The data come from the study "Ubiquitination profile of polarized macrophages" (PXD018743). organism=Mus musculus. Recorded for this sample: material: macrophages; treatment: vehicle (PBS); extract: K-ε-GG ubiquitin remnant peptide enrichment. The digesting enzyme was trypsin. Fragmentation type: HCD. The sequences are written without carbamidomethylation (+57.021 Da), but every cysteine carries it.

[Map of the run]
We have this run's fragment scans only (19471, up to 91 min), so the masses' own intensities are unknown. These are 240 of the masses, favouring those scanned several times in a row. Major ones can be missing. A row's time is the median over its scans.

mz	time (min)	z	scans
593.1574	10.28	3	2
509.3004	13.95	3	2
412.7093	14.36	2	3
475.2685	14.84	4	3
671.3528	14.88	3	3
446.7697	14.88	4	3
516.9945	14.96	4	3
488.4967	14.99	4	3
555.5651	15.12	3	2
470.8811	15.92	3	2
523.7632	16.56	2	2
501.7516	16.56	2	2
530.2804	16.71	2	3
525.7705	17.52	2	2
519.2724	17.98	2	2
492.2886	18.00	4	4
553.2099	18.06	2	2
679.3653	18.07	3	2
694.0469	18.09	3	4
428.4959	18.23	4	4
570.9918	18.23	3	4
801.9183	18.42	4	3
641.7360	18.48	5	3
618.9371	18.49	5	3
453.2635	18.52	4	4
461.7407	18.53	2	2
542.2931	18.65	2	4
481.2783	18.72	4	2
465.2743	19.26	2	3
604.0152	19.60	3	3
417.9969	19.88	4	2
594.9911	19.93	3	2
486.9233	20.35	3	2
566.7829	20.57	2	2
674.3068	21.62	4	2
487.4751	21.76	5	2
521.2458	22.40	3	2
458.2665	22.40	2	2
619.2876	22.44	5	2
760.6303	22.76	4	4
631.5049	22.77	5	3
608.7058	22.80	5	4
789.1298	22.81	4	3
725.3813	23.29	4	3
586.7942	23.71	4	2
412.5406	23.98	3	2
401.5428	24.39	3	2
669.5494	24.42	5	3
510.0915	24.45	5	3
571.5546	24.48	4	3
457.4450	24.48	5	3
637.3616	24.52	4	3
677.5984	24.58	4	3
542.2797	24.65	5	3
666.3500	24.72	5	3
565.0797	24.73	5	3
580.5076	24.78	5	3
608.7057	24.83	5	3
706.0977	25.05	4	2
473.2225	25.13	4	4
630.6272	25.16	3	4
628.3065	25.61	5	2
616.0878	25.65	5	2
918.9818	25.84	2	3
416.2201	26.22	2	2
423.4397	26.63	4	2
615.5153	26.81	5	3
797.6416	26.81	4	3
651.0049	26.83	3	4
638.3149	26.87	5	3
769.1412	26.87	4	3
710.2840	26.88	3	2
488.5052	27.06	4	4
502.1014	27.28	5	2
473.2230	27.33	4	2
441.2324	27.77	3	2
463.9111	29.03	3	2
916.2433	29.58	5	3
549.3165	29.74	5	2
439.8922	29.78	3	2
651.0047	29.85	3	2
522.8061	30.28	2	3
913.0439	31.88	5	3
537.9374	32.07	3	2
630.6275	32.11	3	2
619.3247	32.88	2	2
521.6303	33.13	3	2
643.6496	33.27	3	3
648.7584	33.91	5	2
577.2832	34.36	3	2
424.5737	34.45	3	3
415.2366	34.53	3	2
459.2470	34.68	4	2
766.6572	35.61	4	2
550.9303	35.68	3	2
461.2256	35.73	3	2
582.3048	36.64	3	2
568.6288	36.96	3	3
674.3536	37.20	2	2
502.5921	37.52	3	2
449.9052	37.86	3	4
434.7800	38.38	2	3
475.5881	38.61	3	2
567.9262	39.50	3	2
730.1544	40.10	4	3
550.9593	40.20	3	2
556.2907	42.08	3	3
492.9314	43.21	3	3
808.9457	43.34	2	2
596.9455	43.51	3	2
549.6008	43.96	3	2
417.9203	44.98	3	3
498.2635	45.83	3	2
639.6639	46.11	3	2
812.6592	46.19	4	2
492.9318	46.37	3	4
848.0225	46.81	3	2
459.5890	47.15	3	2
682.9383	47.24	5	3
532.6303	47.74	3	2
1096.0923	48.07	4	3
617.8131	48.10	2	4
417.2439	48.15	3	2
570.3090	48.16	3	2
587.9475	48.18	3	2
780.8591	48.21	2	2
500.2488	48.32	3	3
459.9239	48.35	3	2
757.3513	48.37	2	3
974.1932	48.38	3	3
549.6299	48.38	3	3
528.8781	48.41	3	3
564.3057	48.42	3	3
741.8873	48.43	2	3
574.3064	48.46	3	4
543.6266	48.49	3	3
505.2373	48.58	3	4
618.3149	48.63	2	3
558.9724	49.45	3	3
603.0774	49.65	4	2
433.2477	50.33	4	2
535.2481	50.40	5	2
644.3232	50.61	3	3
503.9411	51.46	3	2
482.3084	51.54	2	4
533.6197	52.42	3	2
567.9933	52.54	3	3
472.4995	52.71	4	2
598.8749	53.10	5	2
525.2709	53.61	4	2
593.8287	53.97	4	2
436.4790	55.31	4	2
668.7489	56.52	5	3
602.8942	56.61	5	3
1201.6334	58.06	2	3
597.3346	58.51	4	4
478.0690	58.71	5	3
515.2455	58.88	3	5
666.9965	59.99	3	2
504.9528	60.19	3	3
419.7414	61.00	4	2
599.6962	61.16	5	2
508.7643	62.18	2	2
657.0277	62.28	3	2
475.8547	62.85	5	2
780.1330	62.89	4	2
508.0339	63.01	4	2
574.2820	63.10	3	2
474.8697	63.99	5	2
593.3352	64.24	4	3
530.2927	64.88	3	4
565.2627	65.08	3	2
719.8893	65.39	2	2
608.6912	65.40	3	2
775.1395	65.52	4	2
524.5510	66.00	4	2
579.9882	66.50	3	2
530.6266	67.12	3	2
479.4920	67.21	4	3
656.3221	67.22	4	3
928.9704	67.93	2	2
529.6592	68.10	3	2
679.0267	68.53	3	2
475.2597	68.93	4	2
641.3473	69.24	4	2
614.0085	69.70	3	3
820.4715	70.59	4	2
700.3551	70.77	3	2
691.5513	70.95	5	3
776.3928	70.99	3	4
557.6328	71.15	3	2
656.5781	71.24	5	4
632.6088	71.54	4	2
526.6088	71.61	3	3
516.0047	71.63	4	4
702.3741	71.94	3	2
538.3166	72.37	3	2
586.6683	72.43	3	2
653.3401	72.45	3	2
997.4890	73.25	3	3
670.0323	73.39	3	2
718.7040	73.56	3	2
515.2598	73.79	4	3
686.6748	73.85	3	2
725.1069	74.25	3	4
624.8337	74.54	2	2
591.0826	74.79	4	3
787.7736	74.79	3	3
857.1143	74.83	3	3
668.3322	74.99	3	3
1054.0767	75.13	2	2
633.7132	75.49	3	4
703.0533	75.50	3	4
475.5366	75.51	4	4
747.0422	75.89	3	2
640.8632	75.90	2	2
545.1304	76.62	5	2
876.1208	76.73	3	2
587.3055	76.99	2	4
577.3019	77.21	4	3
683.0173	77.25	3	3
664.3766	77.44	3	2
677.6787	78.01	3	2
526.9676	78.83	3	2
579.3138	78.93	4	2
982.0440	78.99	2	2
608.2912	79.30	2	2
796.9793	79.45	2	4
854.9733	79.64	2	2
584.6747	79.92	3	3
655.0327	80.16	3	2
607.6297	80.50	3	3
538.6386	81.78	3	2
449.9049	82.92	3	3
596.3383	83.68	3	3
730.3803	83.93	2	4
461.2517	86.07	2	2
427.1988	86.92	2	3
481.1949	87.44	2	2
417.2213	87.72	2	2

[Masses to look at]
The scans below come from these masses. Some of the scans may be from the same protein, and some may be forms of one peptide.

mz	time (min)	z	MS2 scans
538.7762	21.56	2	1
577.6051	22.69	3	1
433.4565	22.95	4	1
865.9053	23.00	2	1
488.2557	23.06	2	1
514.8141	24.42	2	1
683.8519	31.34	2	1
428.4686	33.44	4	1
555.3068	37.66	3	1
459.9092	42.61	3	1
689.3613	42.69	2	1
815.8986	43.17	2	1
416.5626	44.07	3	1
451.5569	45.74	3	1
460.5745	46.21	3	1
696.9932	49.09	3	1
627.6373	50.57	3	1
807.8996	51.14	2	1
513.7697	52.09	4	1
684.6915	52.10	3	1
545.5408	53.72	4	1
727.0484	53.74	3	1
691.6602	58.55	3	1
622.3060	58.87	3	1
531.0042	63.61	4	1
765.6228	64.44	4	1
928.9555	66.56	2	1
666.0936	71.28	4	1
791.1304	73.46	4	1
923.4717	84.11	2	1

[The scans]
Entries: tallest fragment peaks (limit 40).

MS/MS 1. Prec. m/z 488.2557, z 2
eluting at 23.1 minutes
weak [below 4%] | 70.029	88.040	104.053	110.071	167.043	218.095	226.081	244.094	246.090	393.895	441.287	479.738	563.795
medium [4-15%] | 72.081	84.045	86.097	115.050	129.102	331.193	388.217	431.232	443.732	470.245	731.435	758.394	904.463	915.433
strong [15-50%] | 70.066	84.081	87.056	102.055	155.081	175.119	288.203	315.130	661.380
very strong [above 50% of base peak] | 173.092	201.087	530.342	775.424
Peptide call: AENMK[GG]LR 99%
Labelled peaks: 775.424 [y5], 173.092 [a2], 201.087 [b2], 530.342 [y3], 661.380 [y4], 175.119 [y1], 288.203 [y2], 102.055 [imm(E)], 315.130 [b3], 87.056 [imm(N)], 86.097 [imm(L/I)], 758.394 [y5-NH3], 443.732 [y6-H2O++], 331.193 [y4++], 388.217 [y5++], 84.045 [imm(E-H2O)], 904.463 [y6], 218.095 [int NM-CO], 104.053 [imm(M)], 479.738 [precursor-NH3++], 246.090 [int NM], 244.094 [int EN], 226.081 [int EN-H2O]

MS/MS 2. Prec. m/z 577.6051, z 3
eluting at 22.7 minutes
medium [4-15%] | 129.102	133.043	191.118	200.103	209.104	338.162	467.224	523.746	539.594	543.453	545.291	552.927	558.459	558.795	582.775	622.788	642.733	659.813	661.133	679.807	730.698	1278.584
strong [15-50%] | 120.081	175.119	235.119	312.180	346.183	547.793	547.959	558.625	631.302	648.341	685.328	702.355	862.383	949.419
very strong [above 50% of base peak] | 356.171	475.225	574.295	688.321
Peptide call: FAHPSK[GG]SCQVENGR 99%
Labelled peaks: 574.295 [y5], 475.225 [y4], 356.171 [b3], 688.321 [y11++], 346.183 [y3], 120.081 [imm(F)], 702.355 [y6], 862.383 [y7], 949.419 [y8], 175.119 [y1], 685.328 [y6-NH3], 235.119 [int HP], 338.162 [b3-H2O], 679.807 [y11-NH3++], 191.118 [a2], 1278.584 [y10], 209.104 [int AH], 133.043 [imm(C(cam))]

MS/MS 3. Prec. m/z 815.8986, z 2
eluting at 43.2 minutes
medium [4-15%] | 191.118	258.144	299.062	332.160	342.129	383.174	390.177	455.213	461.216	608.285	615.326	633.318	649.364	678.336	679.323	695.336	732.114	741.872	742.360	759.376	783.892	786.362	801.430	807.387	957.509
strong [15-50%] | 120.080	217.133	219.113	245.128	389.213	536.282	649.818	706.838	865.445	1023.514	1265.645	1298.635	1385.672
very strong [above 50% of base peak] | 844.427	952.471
Peptide call: AFM[Oxidation]K[GG]ASSELFNQK 99%
Labelled peaks: 952.471 [y8], 1023.514 [y9], 389.213 [y3], 120.080 [imm(F)], 536.282 [y4], 1265.645 [y10], 219.113 [b2], 865.445 [y7], 706.838 [y11++], 191.118 [a2], 258.144 [y2-NH3], 608.285 [b4], 783.892 [precursor-CH4SO++], 807.387 [precursor-NH3++], 390.177 [int M[Oxidation]K[GG]], 461.216 [int M[Oxidation]K[GG]A], 615.326 [b5-CH4SO], 679.323 [b5], 649.364 [y5]

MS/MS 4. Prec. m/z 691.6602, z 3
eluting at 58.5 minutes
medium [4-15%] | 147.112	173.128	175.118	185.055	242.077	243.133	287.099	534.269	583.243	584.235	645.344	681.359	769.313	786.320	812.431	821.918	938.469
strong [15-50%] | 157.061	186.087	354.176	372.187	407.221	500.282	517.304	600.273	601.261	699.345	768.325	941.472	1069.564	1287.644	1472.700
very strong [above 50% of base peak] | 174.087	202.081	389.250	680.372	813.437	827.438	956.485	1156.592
Peptide call: NSGGDGLGQMSLEFYQK[GG]K 99%
Labelled peaks: 827.438 [y5], 956.485 [y6], 680.372 [y4], 1156.592 [y8], 174.087 [a2], 389.250 [y2], 202.081 [b2], 1287.644 [y9], 1069.564 [y7], 517.304 [y3], 699.345 [y10-H2O++], 1472.700 [y11], 186.087 [int GQ], 500.282 [y3-NH3], 601.261 [b7], 768.325 [b9-H2O], 243.133 [int LE], 938.469 [y6-H2O], 147.112 [y1], 185.055 [b2-NH3], 287.099 [int GGDG], 583.243 [b7-H2O], 821.918 [y13++], 584.235 [b7-NH3], 242.077 [b3-NH3], 769.313 [b9-NH3]

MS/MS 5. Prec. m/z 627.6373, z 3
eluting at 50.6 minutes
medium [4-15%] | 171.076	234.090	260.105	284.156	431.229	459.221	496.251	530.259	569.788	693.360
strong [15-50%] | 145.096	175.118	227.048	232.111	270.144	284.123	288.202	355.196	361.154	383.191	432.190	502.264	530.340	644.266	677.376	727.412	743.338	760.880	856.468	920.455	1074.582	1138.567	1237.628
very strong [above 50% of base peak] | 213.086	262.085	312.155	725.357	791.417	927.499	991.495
Against scan 1, the neutral mass is about 905.39 Da heavier. The peaks in common include that scan's y1, y2 and y3.
Peptide call: TCVAPDVFAENM[Oxidation]K[GG]LR 99%
Labelled peaks: 262.085 [b2], 213.086 [int PD], 991.495 [y7], 725.357 [y11++], 312.155 [int PDV], 927.499 [y7-CH4SO], 791.417 [y5], 920.455 [y6], 1138.567 [y8], 361.154 [b3], 743.338 [b7], 432.190 [b4], 175.118 [y1], 284.123 [int APD], 530.340 [y3], 760.880 [y12++], 288.202 [y2], 383.191 [int VAPD], 232.111 [int CV-CO], 644.266 [b6], 677.376 [y4], 1237.628 [y9], 234.090 [a2], 530.259 [int PDVFA], 496.251 [y7++], 693.360 [y11-CH4SO++], 459.221 [int PDVF], 569.788 [y8++], 260.105 [int CV]

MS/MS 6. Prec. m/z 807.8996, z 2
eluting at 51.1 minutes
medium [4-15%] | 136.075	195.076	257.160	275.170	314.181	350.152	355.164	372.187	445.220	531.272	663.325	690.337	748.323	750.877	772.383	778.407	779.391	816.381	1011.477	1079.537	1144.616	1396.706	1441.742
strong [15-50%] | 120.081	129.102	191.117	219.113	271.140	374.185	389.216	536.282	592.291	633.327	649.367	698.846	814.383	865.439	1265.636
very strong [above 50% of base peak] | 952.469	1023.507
Compared with scan 3, the neutral mass is about 16.00 Da lighter. The peaks in common include that scan's b2, y3, y4, y5, y7, y8, y9 and y10. Shifted by that mass, divided by the ion's charge: that scan's b4 to 592.291, b5 to 663.325, y11++ to 698.846.
Peptide call: AFMK[GG]ASSELFNQK 99%
Labelled peaks: 1023.507 [y9], 952.469 [y8], 219.113 [b2], 191.117 [a2], 389.216 [y3], 698.846 [y11++], 633.327 [y10++], 120.081 [imm(F)], 865.439 [y7], 536.282 [y4], 129.102 [y1-H2O], 374.185 [int MK[GG]], 592.291 [b4], 1265.636 [y10], 649.367 [y5], 445.220 [int MK[GG]A], 778.407 [y6], 663.325 [b5], 372.187 [y3-NH3], 314.181 [int K[GG]A], 772.383 [y12++], 275.170 [y2], 257.160 [y2-H2O], 690.337 [y11-NH3++], 350.152 [b3]

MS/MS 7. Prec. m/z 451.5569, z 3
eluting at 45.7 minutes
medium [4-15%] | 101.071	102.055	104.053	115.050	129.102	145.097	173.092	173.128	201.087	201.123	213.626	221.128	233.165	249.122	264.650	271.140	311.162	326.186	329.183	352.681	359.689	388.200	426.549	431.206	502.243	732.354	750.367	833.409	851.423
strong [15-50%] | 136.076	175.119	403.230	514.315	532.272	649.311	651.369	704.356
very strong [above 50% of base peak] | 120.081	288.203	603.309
Peptide call: AK[GG]GMFTAEDLR 99%
Labelled peaks: 288.203 [y2], 120.081 [imm(F)], 603.309 [y5], 532.272 [y4], 403.230 [y3], 175.119 [y1], 704.356 [y6], 649.311 [b5], 173.092 [int TA], 502.243 [b4], 352.681 [y6++], 102.055 [imm(E)], 145.097 [int TA-CO], 732.354 [b6-H2O], 201.087 [int AE], 104.053 [imm(M)], 833.409 [y7-H2O], 221.128 [int FT-CO], 431.206 [int K[GG]GM], 851.423 [y7], 249.122 [int FT]

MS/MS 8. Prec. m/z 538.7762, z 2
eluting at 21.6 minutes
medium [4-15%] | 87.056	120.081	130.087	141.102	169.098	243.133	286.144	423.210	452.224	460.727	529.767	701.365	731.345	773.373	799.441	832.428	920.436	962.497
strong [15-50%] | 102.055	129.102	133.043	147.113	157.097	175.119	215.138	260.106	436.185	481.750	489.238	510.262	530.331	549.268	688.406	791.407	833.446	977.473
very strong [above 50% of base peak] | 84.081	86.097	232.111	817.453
Peptide call: VGEK[GG]LCEK 99%
Labelled peaks: 86.097 [imm(L/I)], 84.081 [imm(K-NH3)], 977.473 [y7], 129.102 [a2], 489.238 [y7++], 436.185 [y3], 510.262 [b4-H2O], 147.113 [y1], 102.055 [imm(E)], 791.407 [y5], 133.043 [imm(C(cam))], 157.097 [b2], 549.268 [y4], 529.767 [precursor-H2O++], 920.436 [y6], 460.727 [y6++], 130.087 [y1-NH3], 286.144 [b3]

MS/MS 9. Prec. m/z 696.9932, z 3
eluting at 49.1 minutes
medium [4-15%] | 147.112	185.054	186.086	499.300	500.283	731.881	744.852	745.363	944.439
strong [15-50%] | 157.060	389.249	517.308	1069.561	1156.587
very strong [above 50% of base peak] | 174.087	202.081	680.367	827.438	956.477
Relative to scan 4, this peptide measures about 16.00 Da heavier. Shared peaks include scan 4's y1, y2, y3, y4, y5, y6, y7 and y8.
Peptide call: NSGGDGLGQM[Oxidation]SLEFYQK[GG]K 99%
Labelled peaks: 956.477 [y6], 680.367 [y4], 174.087 [a2], 202.081 [b2], 827.438 [y5], 389.249 [y2], 1156.587 [y8], 517.308 [y3], 1069.561 [y7], 744.852 [y11++], 186.086 [int GQ], 500.283 [y3-NH3], 944.439 [y16++], 185.054 [b2-NH3], 147.112 [y1]

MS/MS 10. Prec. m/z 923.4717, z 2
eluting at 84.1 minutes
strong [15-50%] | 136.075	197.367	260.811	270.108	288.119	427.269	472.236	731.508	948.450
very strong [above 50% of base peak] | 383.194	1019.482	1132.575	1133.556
Peptide call: [Acetyl]-SGTLAK[GG]IAEIEAEMAR 90%
Labelled peaks: 1019.482 [y9], 1132.575 [y10], 383.194 [b4-H2O], 270.108 [b3-H2O], 948.450 [y8], 472.236 [b5], 288.119 [b3], 427.269 [int LAK[GG]]

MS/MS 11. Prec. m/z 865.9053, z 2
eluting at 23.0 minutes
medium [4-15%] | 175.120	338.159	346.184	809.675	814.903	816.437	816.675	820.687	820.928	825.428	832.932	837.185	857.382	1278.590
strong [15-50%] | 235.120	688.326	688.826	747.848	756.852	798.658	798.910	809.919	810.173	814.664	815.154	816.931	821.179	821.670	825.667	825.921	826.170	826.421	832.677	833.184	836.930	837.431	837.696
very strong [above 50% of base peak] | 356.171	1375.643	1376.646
The same neutral mass as scan 2, at another charge and at about the same time. Shared peaks include scan 2's b3, y1, y3, y10 and y11++.
Peptide call: FAHPSK[GG]SCQVENGR 90%
Labelled peaks: 1376.646 [y11 iso1], 356.171 [b3], 1375.643 [y11], 688.826 [y11++ iso1], 756.852 [y12++], 688.326 [y11++], 747.848 [y12-H2O++], 1278.590 [y10], 175.120 [y1], 346.184 [y3], 338.159 [b3-H2O]

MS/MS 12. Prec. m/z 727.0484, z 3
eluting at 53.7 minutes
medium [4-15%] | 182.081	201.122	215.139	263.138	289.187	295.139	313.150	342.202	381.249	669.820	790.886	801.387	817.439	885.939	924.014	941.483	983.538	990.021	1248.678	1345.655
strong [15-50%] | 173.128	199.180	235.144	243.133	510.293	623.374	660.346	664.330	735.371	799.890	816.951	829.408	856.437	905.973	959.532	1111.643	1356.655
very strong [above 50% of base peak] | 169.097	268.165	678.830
Peptide call: SIPAVLEIPSK[GG]EHPYDAAK 99%
Labelled peaks: 678.830 [y11++], 169.097 [int PA], 268.165 [int PAV], 173.128 [a2], 1356.655 [y11], 735.371 [y12++], 856.437 [y14++], 660.346 [y17+++], 510.293 [int PAVLE], 799.890 [y13++], 905.973 [y15++], 623.374 [int PAVLEI], 664.330 [y6], 243.133 [int LE], 790.886 [y13-H2O++], 990.021 [y17++], 342.202 [int VLE], 801.387 [y7], 289.187 [y3], 941.483 [y16++], 201.122 [b2], 381.249 [int IPAV], 215.139 [int LE-CO], 669.820 [y11-H2O++]

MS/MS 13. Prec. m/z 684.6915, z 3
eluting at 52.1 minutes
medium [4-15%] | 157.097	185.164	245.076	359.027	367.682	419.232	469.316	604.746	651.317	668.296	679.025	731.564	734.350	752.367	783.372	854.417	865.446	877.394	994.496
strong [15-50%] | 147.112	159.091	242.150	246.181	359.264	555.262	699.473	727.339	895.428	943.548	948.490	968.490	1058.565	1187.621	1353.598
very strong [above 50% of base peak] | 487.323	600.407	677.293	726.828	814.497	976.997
Peptide call: VGK[GG]DHTLEDEDVIQIVK 99%
Labelled peaks: 600.407 [y5], 976.997 [y16++], 814.497 [y7], 677.293 [b11++], 726.828 [b12++], 487.323 [y4], 1058.565 [y9], 699.473 [y6], 147.112 [y1], 895.428 [b15-NH3++], 948.490 [y15++], 246.181 [y2], 555.262 [b9++], 242.150 [int IQ], 1187.621 [y10], 968.490 [y16-NH3++], 359.264 [y3], 1353.598 [b11], 943.548 [y8], 752.367 [b6], 734.350 [b6-H2O], 865.446 [b7], 668.296 [b11-H2O++], 651.317 [b5], 367.682 [b6-H2O++], 157.097 [b2], 679.025 [precursor-NH3+++], 469.316 [y4-H2O], 994.496 [b8], 783.372 [b13++], 245.076 [int ED]

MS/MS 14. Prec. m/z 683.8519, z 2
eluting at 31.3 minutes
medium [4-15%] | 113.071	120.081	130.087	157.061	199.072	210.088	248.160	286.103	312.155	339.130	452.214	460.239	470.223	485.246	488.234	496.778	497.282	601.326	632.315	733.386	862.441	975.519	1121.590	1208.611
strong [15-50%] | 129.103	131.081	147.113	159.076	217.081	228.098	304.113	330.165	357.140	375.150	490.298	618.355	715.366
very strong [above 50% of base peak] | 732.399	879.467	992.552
Peptide call: ASSELFNQK[GG]TK 99%
Labelled peaks: 879.467 [y6], 732.399 [y5], 992.552 [y7], 357.140 [b4-H2O], 217.081 [int SE], 490.298 [y3], 228.098 [b3-H2O], 375.150 [b4], 129.103 [y1-H2O], 330.165 [int SEL], 159.076 [b2], 131.081 [a2], 618.355 [y4], 147.113 [y1], 715.366 [y5-NH3], 304.113 [int SSE], 862.441 [y6-NH3], 460.239 [a5], 248.160 [y2], 199.072 [int SE-H2O], 1121.590 [y8], 120.081 [imm(F)], 497.282 [y7++ iso1], 496.778 [y7++], 286.103 [int SSE-H2O], 130.087 [y1-NH3], 312.155 [int SEL-H2O], 488.234 [b5], 632.315 [int FNQK[GG]], 601.326 [y4-NH3], 485.246 [int NQK[GG]], 470.223 [b5-H2O], 975.519 [y7-NH3]

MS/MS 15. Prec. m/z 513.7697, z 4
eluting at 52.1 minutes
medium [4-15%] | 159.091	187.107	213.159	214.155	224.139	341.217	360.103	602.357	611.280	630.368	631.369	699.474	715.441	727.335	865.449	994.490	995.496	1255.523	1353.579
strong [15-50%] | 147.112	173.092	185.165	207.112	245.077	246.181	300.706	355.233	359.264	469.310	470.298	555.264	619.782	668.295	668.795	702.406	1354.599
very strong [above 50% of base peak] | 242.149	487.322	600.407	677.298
The same neutral mass as scan 13, at another charge and at about the same time. Recurring here: scan 13's b11, b11++, y1, y2, y3, y4, y5 and y6.
Peptide call: VGK[GG]DHTLEDEDVIQIVK 99%
Labelled peaks: 600.407 [y5], 677.298 [b11++], 487.322 [y4], 242.149 [int IQ], 470.298 [y4-NH3], 147.112 [y1], 555.264 [b9++], 246.181 [y2], 355.233 [int IQI], 245.077 [int ED], 359.264 [y3], 469.310 [y4-H2O], 668.795 [b11-H2O++ iso1], 619.782 [b10++], 185.165 [int VI-CO], 300.706 [y5++], 668.295 [b11-H2O++], 699.474 [y6], 865.449 [b7], 214.155 [int IQ-CO], 995.496 [b8 iso1], 341.217 [int VIQ], 360.103 [int DED], 1353.579 [b11], 213.159 [int VI], 994.490 [b8]

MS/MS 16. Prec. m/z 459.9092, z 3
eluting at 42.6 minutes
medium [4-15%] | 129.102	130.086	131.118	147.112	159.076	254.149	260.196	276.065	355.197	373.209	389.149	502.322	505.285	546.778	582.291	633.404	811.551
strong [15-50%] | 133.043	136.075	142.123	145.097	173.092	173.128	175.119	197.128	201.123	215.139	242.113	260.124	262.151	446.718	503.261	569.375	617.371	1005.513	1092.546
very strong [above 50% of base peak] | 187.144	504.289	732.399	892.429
Peptide call: ITASLCDLK[GG]SR 99%
Labelled peaks: 892.429 [y6], 732.399 [y5], 504.289 [y3], 187.144 [a2], 262.151 [y2], 617.371 [y4], 173.128 [int SL-CO], 215.139 [b2], 133.043 [imm(C(cam))], 145.097 [int TA-CO], 173.092 [int TA], 446.718 [y6++], 1092.546 [y8], 1005.513 [y7], 242.113 [int TAS-H2O], 175.119 [y1], 503.261 [y7++], 260.124 [int TAS], 197.128 [b2-H2O], 201.123 [int SL], 355.197 [b4-H2O], 546.778 [y8++], 276.065 [int CD], 582.291 [y9++], 159.076 [int AS], 373.209 [b4], 389.149 [int LCD]

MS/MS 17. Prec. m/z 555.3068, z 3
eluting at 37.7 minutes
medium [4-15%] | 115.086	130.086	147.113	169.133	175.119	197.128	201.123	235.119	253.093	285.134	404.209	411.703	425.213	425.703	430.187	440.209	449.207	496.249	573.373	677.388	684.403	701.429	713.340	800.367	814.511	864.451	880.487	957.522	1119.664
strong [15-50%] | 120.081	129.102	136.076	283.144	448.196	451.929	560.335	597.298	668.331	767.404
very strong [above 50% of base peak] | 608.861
Peptide call: YFHPPAHLQAK[GG]IK 99%
Labelled peaks: 608.861 [y10++], 448.196 [b3], 136.076 [imm(Y)], 560.335 [y9++], 451.929 [y11+++], 120.081 [imm(F)], 283.144 [a2], 129.102 [y1-H2O], 430.187 [b3-H2O], 147.113 [y1], 573.373 [y4], 814.511 [y6], 701.429 [y5], 235.119 [int HP], 285.134 [int FH], 713.340 [b6], 677.388 [y11++], 425.703 [b7++], 1119.664 [y9], 684.403 [y5-NH3], 130.086 [y1-NH3]

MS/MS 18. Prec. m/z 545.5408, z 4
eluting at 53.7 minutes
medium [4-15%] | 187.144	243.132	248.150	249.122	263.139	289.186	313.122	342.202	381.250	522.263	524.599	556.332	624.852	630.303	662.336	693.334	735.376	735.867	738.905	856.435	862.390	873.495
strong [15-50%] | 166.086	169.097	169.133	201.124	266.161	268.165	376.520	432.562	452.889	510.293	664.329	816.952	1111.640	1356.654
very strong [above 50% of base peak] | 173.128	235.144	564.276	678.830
The same neutral mass as scan 12, in a different charge state and at about the same time. Recurring here: that scan's b2, y3, y6, y11, y11++, y12++ and y14++.
Peptide call: SIPAVLEIPSK[GG]EHPYDAAK 90%
Labelled peaks: 678.830 [y11++], 173.128 [a2], 510.293 [int PAVLE], 268.165 [int PAV], 452.889 [y11+++], 1356.654 [y11], 664.329 [y6], 201.124 [b2], 381.250 [int IPAV], 693.334 [int PSK[GG]EH], 630.303 [y10++], 735.376 [y12++], 289.186 [y3], 856.435 [y14++], 342.202 [int VLE]

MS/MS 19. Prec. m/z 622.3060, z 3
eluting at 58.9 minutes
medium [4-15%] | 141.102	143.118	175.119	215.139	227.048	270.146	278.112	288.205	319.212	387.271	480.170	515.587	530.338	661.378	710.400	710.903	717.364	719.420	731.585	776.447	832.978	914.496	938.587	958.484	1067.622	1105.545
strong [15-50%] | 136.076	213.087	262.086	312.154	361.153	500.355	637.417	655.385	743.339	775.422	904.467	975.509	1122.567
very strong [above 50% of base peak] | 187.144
Relative to scan 5, this peptide measures about 15.99 Da lighter. Shared peaks include scan 5's b2, b3, b7, y1, y2 and y3. Shifted by that mass: that scan's y4 to 661.378, y5 to 775.422, y6 to 904.467, y7 to 975.509, y8 to 1122.567.
Peptide call: TCVAPDVFAENMK[GG]LR 99%
Labelled peaks: 975.509 [y7], 262.086 [b2], 775.422 [y5], 904.467 [y6], 1122.567 [y8], 361.153 [b3], 312.154 [int PDV], 743.339 [b7], 175.119 [y1], 717.364 [y11++], 530.338 [y3], 958.484 [y7-NH3], 1105.545 [y8-NH3], 288.205 [y2], 661.378 [y4]

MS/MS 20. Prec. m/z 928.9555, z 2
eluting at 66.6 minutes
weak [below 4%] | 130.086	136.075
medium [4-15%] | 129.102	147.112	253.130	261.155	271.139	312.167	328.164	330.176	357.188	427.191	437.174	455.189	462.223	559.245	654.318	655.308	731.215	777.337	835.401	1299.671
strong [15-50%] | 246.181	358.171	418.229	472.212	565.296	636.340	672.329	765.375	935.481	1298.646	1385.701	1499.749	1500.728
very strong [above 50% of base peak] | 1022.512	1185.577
Peptide call: DK[GG]NSIYSGLEAFGDVK 99%
Labelled peaks: 1185.577 [y11], 1022.512 [y10], 1385.701 [y13], 472.212 [b3], 935.481 [y9], 358.171 [b2], 246.181 [y2], 565.296 [y5], 418.229 [y4], 765.375 [y7], 672.329 [b5], 147.112 [y1], 129.102 [y1-H2O], 455.189 [b3-NH3], 559.245 [b4], 654.318 [b5-H2O], 655.308 [b5-NH3], 357.188 [int K[GG]N], 330.176 [a2], 130.086 [y1-NH3], 136.075 [imm(Y)]

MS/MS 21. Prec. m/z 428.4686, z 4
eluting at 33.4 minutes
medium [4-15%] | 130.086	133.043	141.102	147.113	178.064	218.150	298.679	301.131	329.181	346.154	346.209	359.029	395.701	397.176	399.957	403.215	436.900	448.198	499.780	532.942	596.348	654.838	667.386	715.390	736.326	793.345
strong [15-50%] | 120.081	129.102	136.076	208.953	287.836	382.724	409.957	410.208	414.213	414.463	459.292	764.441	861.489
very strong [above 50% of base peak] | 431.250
Peptide call: CK[GG]YFHPPAHLQAK 99%
Labelled peaks: 431.250 [y8++], 382.724 [y7++], 129.102 [y1-H2O], 287.836 [y8+++], 120.081 [imm(F)], 764.441 [y7], 136.076 [imm(Y)], 459.292 [y4], 861.489 [y8], 218.150 [y2], 130.086 [y1-NH3], 147.113 [y1], 133.043 [a1], 329.181 [y3-NH3], 448.198 [int YFH], 436.900 [y11+++], 596.348 [y5], 298.679 [y5++], 346.209 [y3], 667.386 [y6], 499.780 [y9++]

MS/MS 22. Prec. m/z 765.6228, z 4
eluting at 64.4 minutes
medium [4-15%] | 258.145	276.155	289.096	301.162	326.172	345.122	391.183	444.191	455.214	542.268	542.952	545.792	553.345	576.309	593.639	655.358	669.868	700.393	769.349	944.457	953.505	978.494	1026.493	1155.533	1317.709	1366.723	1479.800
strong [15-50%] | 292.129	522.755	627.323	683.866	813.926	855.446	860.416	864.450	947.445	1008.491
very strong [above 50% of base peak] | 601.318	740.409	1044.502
Peptide call: YQIHLGLQHYLIM[Oxidation]TCQPSCVPLDEK 99%
Labelled peaks: 1044.502 [y9], 601.318 [y5], 740.409 [b12++], 683.866 [b11++], 813.926 [b13++], 522.755 [y9++], 627.323 [b10++], 855.446 [b14-H2O++], 292.129 [b2], 864.450 [b14++], 947.445 [y8], 1008.491 [b16++], 860.416 [y7], 276.155 [y2], 542.952 [b13+++], 1026.493 [y9-H2O], 1155.533 [y10-NH3], 258.145 [y2-H2O], 391.183 [y3], 655.358 [b5], 326.172 [int PLD], 455.214 [int PLDE], 289.096 [int CQ], 700.393 [y6], 301.162 [y5++], 944.457 [b15++], 444.191 [int PSCV], 1479.800 [b12], 345.122 [int PSC], 542.268 [b4], 545.792 [b9++], 1366.723 [b11]

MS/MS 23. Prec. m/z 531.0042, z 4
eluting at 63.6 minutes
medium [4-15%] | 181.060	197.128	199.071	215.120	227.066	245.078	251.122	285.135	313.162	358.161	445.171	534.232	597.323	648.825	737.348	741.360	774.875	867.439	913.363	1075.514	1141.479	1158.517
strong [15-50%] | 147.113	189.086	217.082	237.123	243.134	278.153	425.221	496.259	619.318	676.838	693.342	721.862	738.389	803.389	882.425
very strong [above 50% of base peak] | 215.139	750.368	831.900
Peptide call: LEDTYFDRDVEK[GG]AFMK 99%
Labelled peaks: 215.139 [a2], 750.368 [y11++], 831.900 [y12++], 676.838 [y10++], 278.153 [y2], 147.113 [y1], 243.134 [b2], 189.086 [int DT-CO], 496.259 [y4], 425.221 [y3], 217.082 [int DT], 738.389 [y5], 619.318 [y9++], 882.425 [y13++], 199.071 [int DT-H2O], 245.078 [int ED], 227.066 [int ED-H2O], 534.232 [int FDRD], 741.360 [y11-H2O++], 358.161 [b3], 867.439 [y6]

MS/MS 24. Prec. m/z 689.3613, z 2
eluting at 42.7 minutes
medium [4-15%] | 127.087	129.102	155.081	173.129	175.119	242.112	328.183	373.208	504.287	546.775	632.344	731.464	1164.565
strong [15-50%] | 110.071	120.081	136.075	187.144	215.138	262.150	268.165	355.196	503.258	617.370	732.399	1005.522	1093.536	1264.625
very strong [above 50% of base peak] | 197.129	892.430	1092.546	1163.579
Same neutral mass as scan 16, at another charge and at about the same time. Recurring here: that scan's y3, y4, y5, y6, y7, y7++, y8 and y8++.
Peptide call: ITASLCDLK[GG]SR 99%
Labelled peaks: 892.430 [y6], 1163.579 [y9], 197.129 [b2-H2O], 1092.546 [y8], 732.399 [y5], 187.144 [a2], 1005.522 [y7], 215.138 [b2], 617.370 [y4], 262.150 [y2], 268.165 [b3-H2O], 355.196 [b4-H2O], 1264.625 [y10], 503.258 [y7++], 504.287 [y3], 175.119 [y1], 546.775 [y8++], 373.208 [b4]

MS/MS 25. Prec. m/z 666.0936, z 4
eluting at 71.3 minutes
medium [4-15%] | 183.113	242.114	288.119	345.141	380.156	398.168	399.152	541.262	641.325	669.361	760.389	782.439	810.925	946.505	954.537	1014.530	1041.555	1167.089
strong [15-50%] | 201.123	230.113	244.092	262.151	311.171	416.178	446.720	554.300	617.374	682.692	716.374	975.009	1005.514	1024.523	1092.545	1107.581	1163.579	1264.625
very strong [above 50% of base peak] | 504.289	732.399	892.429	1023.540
Against scan 24, this peptide measures about 1283.64 Da heavier. Shared peaks include that scan's y3, y4, y5, y6, y7, y8, y9 and y10.
Peptide call: VTQDATPGSALDKITASLCDLK[GG]SR 99%
Labelled peaks: 1023.540 [y18++], 892.429 [y6], 732.399 [y5], 504.289 [y3], 617.374 [y4], 262.151 [y2], 1264.625 [y10], 201.123 [b2], 446.720 [y6++], 682.692 [y18+++], 1163.579 [y9], 416.178 [int TQDA], 1005.514 [y7], 1092.545 [y8], 244.092 [int QD], 230.113 [int TQ], 975.009 [y17++], 716.374 [y19+++], 311.171 [b3-H2O], 242.114 [int PGS], 810.925 [y13++], 541.262 [int PGSALD], 288.119 [int DAT], 1014.530 [y18-H2O++], 345.141 [int TQD], 1167.089 [y21++], 946.505 [y16++], 641.325 [y23++++], 183.113 [b2-H2O]

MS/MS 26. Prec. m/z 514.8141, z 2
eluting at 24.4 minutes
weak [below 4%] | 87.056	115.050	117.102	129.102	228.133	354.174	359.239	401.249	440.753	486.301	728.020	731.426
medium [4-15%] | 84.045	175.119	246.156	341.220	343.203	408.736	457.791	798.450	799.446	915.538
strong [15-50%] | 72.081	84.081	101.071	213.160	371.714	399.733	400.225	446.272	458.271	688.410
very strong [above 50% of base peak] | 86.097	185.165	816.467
Peptide call: LVQK[GG]SLAR 99%
Labelled peaks: 185.165 [a2], 816.467 [y6], 86.097 [imm(L/I)], 400.225 [y6-NH3++], 688.410 [y5], 399.733 [y6-H2O++], 446.272 [y4], 72.081 [imm(V)], 101.071 [imm(Q)], 213.160 [b2], 458.271 [y7++], 246.156 [y2], 799.446 [y6-NH3], 408.736 [y6++], 915.538 [y7], 175.119 [y1], 84.045 [imm(Q-NH3)], 341.220 [b3], 228.133 [int VQ], 359.239 [y3]

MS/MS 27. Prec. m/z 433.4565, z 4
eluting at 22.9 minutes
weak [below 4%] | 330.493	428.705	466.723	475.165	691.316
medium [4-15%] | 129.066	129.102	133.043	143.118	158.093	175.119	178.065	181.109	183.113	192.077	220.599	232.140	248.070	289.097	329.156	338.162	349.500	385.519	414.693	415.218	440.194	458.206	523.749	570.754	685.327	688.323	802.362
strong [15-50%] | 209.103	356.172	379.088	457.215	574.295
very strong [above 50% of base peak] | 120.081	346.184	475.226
The same neutral mass as scan 11, at another charge and at about the same time. The peaks in common include scan 11's b3, y1, y3 and y11++.
Peptide call: FAHPSK[GG]SCQVENGR 90%
Labelled peaks: 475.226 [y4], 120.081 [imm(F)], 346.184 [y3], 356.172 [b3], 574.295 [y5], 209.103 [int AH], 457.215 [y4-H2O], 175.119 [y1], 232.140 [y2], 133.043 [imm(C(cam))], 329.156 [y3-NH3], 158.093 [y1-NH3], 338.162 [b3-H2O], 688.323 [y11++], 248.070 [int SC], 181.109 [int AH-CO], 289.097 [int CQ], 570.754 [b9-NH3++], 685.327 [y6-NH3]

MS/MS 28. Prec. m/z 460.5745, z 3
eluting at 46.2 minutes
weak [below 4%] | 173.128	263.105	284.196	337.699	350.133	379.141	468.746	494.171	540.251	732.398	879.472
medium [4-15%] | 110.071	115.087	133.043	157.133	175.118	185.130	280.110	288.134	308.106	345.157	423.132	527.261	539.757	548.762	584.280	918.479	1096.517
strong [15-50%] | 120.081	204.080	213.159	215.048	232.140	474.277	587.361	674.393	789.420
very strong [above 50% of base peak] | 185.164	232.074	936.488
Peptide call: VIACFDSLK[GG]GR 99%
Labelled peaks: 185.164 [a2], 936.488 [y7], 232.074 [int AC], 789.420 [y6], 674.393 [y5], 474.277 [y3], 232.140 [y2], 120.081 [imm(F)], 213.159 [b2], 204.080 [int AC-CO], 587.361 [y4], 133.043 [imm(C(cam))], 280.110 [int CF-CO], 548.762 [y8++], 423.132 [int CFD], 175.118 [y1], 918.479 [y7-H2O], 1096.517 [y8], 345.157 [int IAC], 157.133 [int IA-CO], 308.106 [int CF], 584.280 [y9++], 185.130 [int IA], 539.757 [y8-H2O++], 494.171 [int ACFD], 540.251 [y8-NH3++], 379.141 [int ACF], 284.196 [b3], 468.746 [y7++], 350.133 [int FDS], 337.699 [y5++]

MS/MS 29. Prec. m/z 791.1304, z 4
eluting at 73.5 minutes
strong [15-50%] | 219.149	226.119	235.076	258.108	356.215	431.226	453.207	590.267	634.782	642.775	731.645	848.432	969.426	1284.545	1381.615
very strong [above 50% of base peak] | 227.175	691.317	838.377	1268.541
Peptide call: unknown

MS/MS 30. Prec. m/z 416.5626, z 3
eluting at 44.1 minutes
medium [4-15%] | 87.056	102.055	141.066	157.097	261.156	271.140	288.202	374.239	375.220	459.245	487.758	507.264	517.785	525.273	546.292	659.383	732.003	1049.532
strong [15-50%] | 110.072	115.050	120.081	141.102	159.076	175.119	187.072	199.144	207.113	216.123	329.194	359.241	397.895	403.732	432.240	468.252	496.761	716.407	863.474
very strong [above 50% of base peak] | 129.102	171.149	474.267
Peptide call: VVGEFK[GG]DALR 99%
Labelled peaks: 171.149 [a2], 474.267 [y4], 129.102 [int VG-CO], 120.081 [imm(F)], 432.240 [y6++], 716.407 [y5], 175.119 [y1], 863.474 [y6], 199.144 [b2], 496.761 [y7++], 359.241 [y3], 187.072 [int GE], 159.076 [int GE-CO], 157.097 [int VG], 525.273 [y8++], 102.055 [imm(E)], 288.202 [y2], 487.758 [y7-H2O++], 1049.532 [y8]

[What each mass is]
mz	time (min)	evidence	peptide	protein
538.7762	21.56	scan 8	VGEK[GG]LCEK	Atg101
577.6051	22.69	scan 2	FAHPSK[GG]SCQVENGR	Mbnl1
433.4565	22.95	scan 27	FAHPSK[GG]SCQVENGR	Mbnl1
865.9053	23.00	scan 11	FAHPSK[GG]SCQVENGR	Mbnl1
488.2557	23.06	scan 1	AENMK[GG]LR	Hmgcs1
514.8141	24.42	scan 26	LVQK[GG]SLAR	Hmgcs1
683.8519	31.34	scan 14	ASSELFNQK[GG]TK	Hmgcs1
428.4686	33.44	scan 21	CK[GG]YFHPPAHLQAK	Mbnl1 (or a close relative)
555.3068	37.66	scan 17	YFHPPAHLQAK[GG]IK	Mbnl1 (or a close relative)
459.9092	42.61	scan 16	ITASLCDLK[GG]SR	Hmgcs1
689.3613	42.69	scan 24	ITASLCDLK[GG]SR	Hmgcs1
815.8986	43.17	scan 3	AFM[Oxidation]K[GG]ASSELFNQK	Hmgcs1
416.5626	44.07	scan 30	VVGEFK[GG]DALR	Atg101
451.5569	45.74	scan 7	AK[GG]GMFTAEDLR	Atp6v1f
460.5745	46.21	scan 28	VIACFDSLK[GG]GR	Mbnl1 (or a close relative)
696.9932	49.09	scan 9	NSGGDGLGQM[Oxidation]SLEFYQK[GG]K	Atg101
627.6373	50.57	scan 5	TCVAPDVFAENM[Oxidation]K[GG]LR	Hmgcs1
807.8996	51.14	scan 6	AFMK[GG]ASSELFNQK	Hmgcs1
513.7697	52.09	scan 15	VGK[GG]DHTLEDEDVIQIVK	Drg1
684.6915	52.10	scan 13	VGK[GG]DHTLEDEDVIQIVK	Drg1
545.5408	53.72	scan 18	SIPAVLEIPSK[GG]EHPYDAAK	Atp6v1f
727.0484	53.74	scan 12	SIPAVLEIPSK[GG]EHPYDAAK	Atp6v1f
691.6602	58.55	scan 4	NSGGDGLGQMSLEFYQK[GG]K	Atg101
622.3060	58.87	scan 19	TCVAPDVFAENMK[GG]LR	Hmgcs1
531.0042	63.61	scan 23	LEDTYFDRDVEK[GG]AFMK	Hmgcs1
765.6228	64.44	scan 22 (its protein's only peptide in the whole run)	YQIHLGLQHYLIM[Oxidation]TCQPSCVPLDEK	Arsb (rests on one peptide)
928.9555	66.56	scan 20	DK[GG]NSIYSGLEAFGDVK	Hmgcs1
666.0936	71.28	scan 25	VTQDATPGSALDKITASLCDLK[GG]SR	Hmgcs1
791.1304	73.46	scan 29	no label	-
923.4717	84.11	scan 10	[Acetyl]-SGTLAK[GG]IAEIEAEMAR	Drg1

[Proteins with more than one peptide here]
- Scans 1, 3, 5, 6, 14, 16, 19, 20, 23, 24, 25 and 26: 9 peptides of Hydroxymethylglutaryl-CoA synthase, cytoplasmic (Hmgcs1, Q8JZK9). These scans cover residues 270-277, 290-332, 388-411 and 416-430 of its 520 residues.
- Scans 2, 11, 17, 21, 27 and 28: 4 peptides of Muscleblind-like protein 1 (Mbnl1, Q9JKP5). These scans cover residues 36-60 and 233-247 of its 341 residues. 3 of the peptides could also come from a close relative.
- Scans 4, 8, 9 and 30: 3 peptides of Autophagy-related protein 101 (Atg101, Q9D8Z6). These scans cover residues 79-106 and 144-151 of its 218 residues.
- Scans 7, 12 and 18: 2 peptides of V-type proton ATPase subunit F (Atp6v1f, Q9D1K2). These scans cover residues 84-102 and 109-119 of its 119 residues.
- Scans 10, 13 and 15: 2 peptides of Developmentally-regulated GTP-binding protein 1 (Drg1, P32233). These scans cover residues 2-17 and 350-366 of its 367 residues.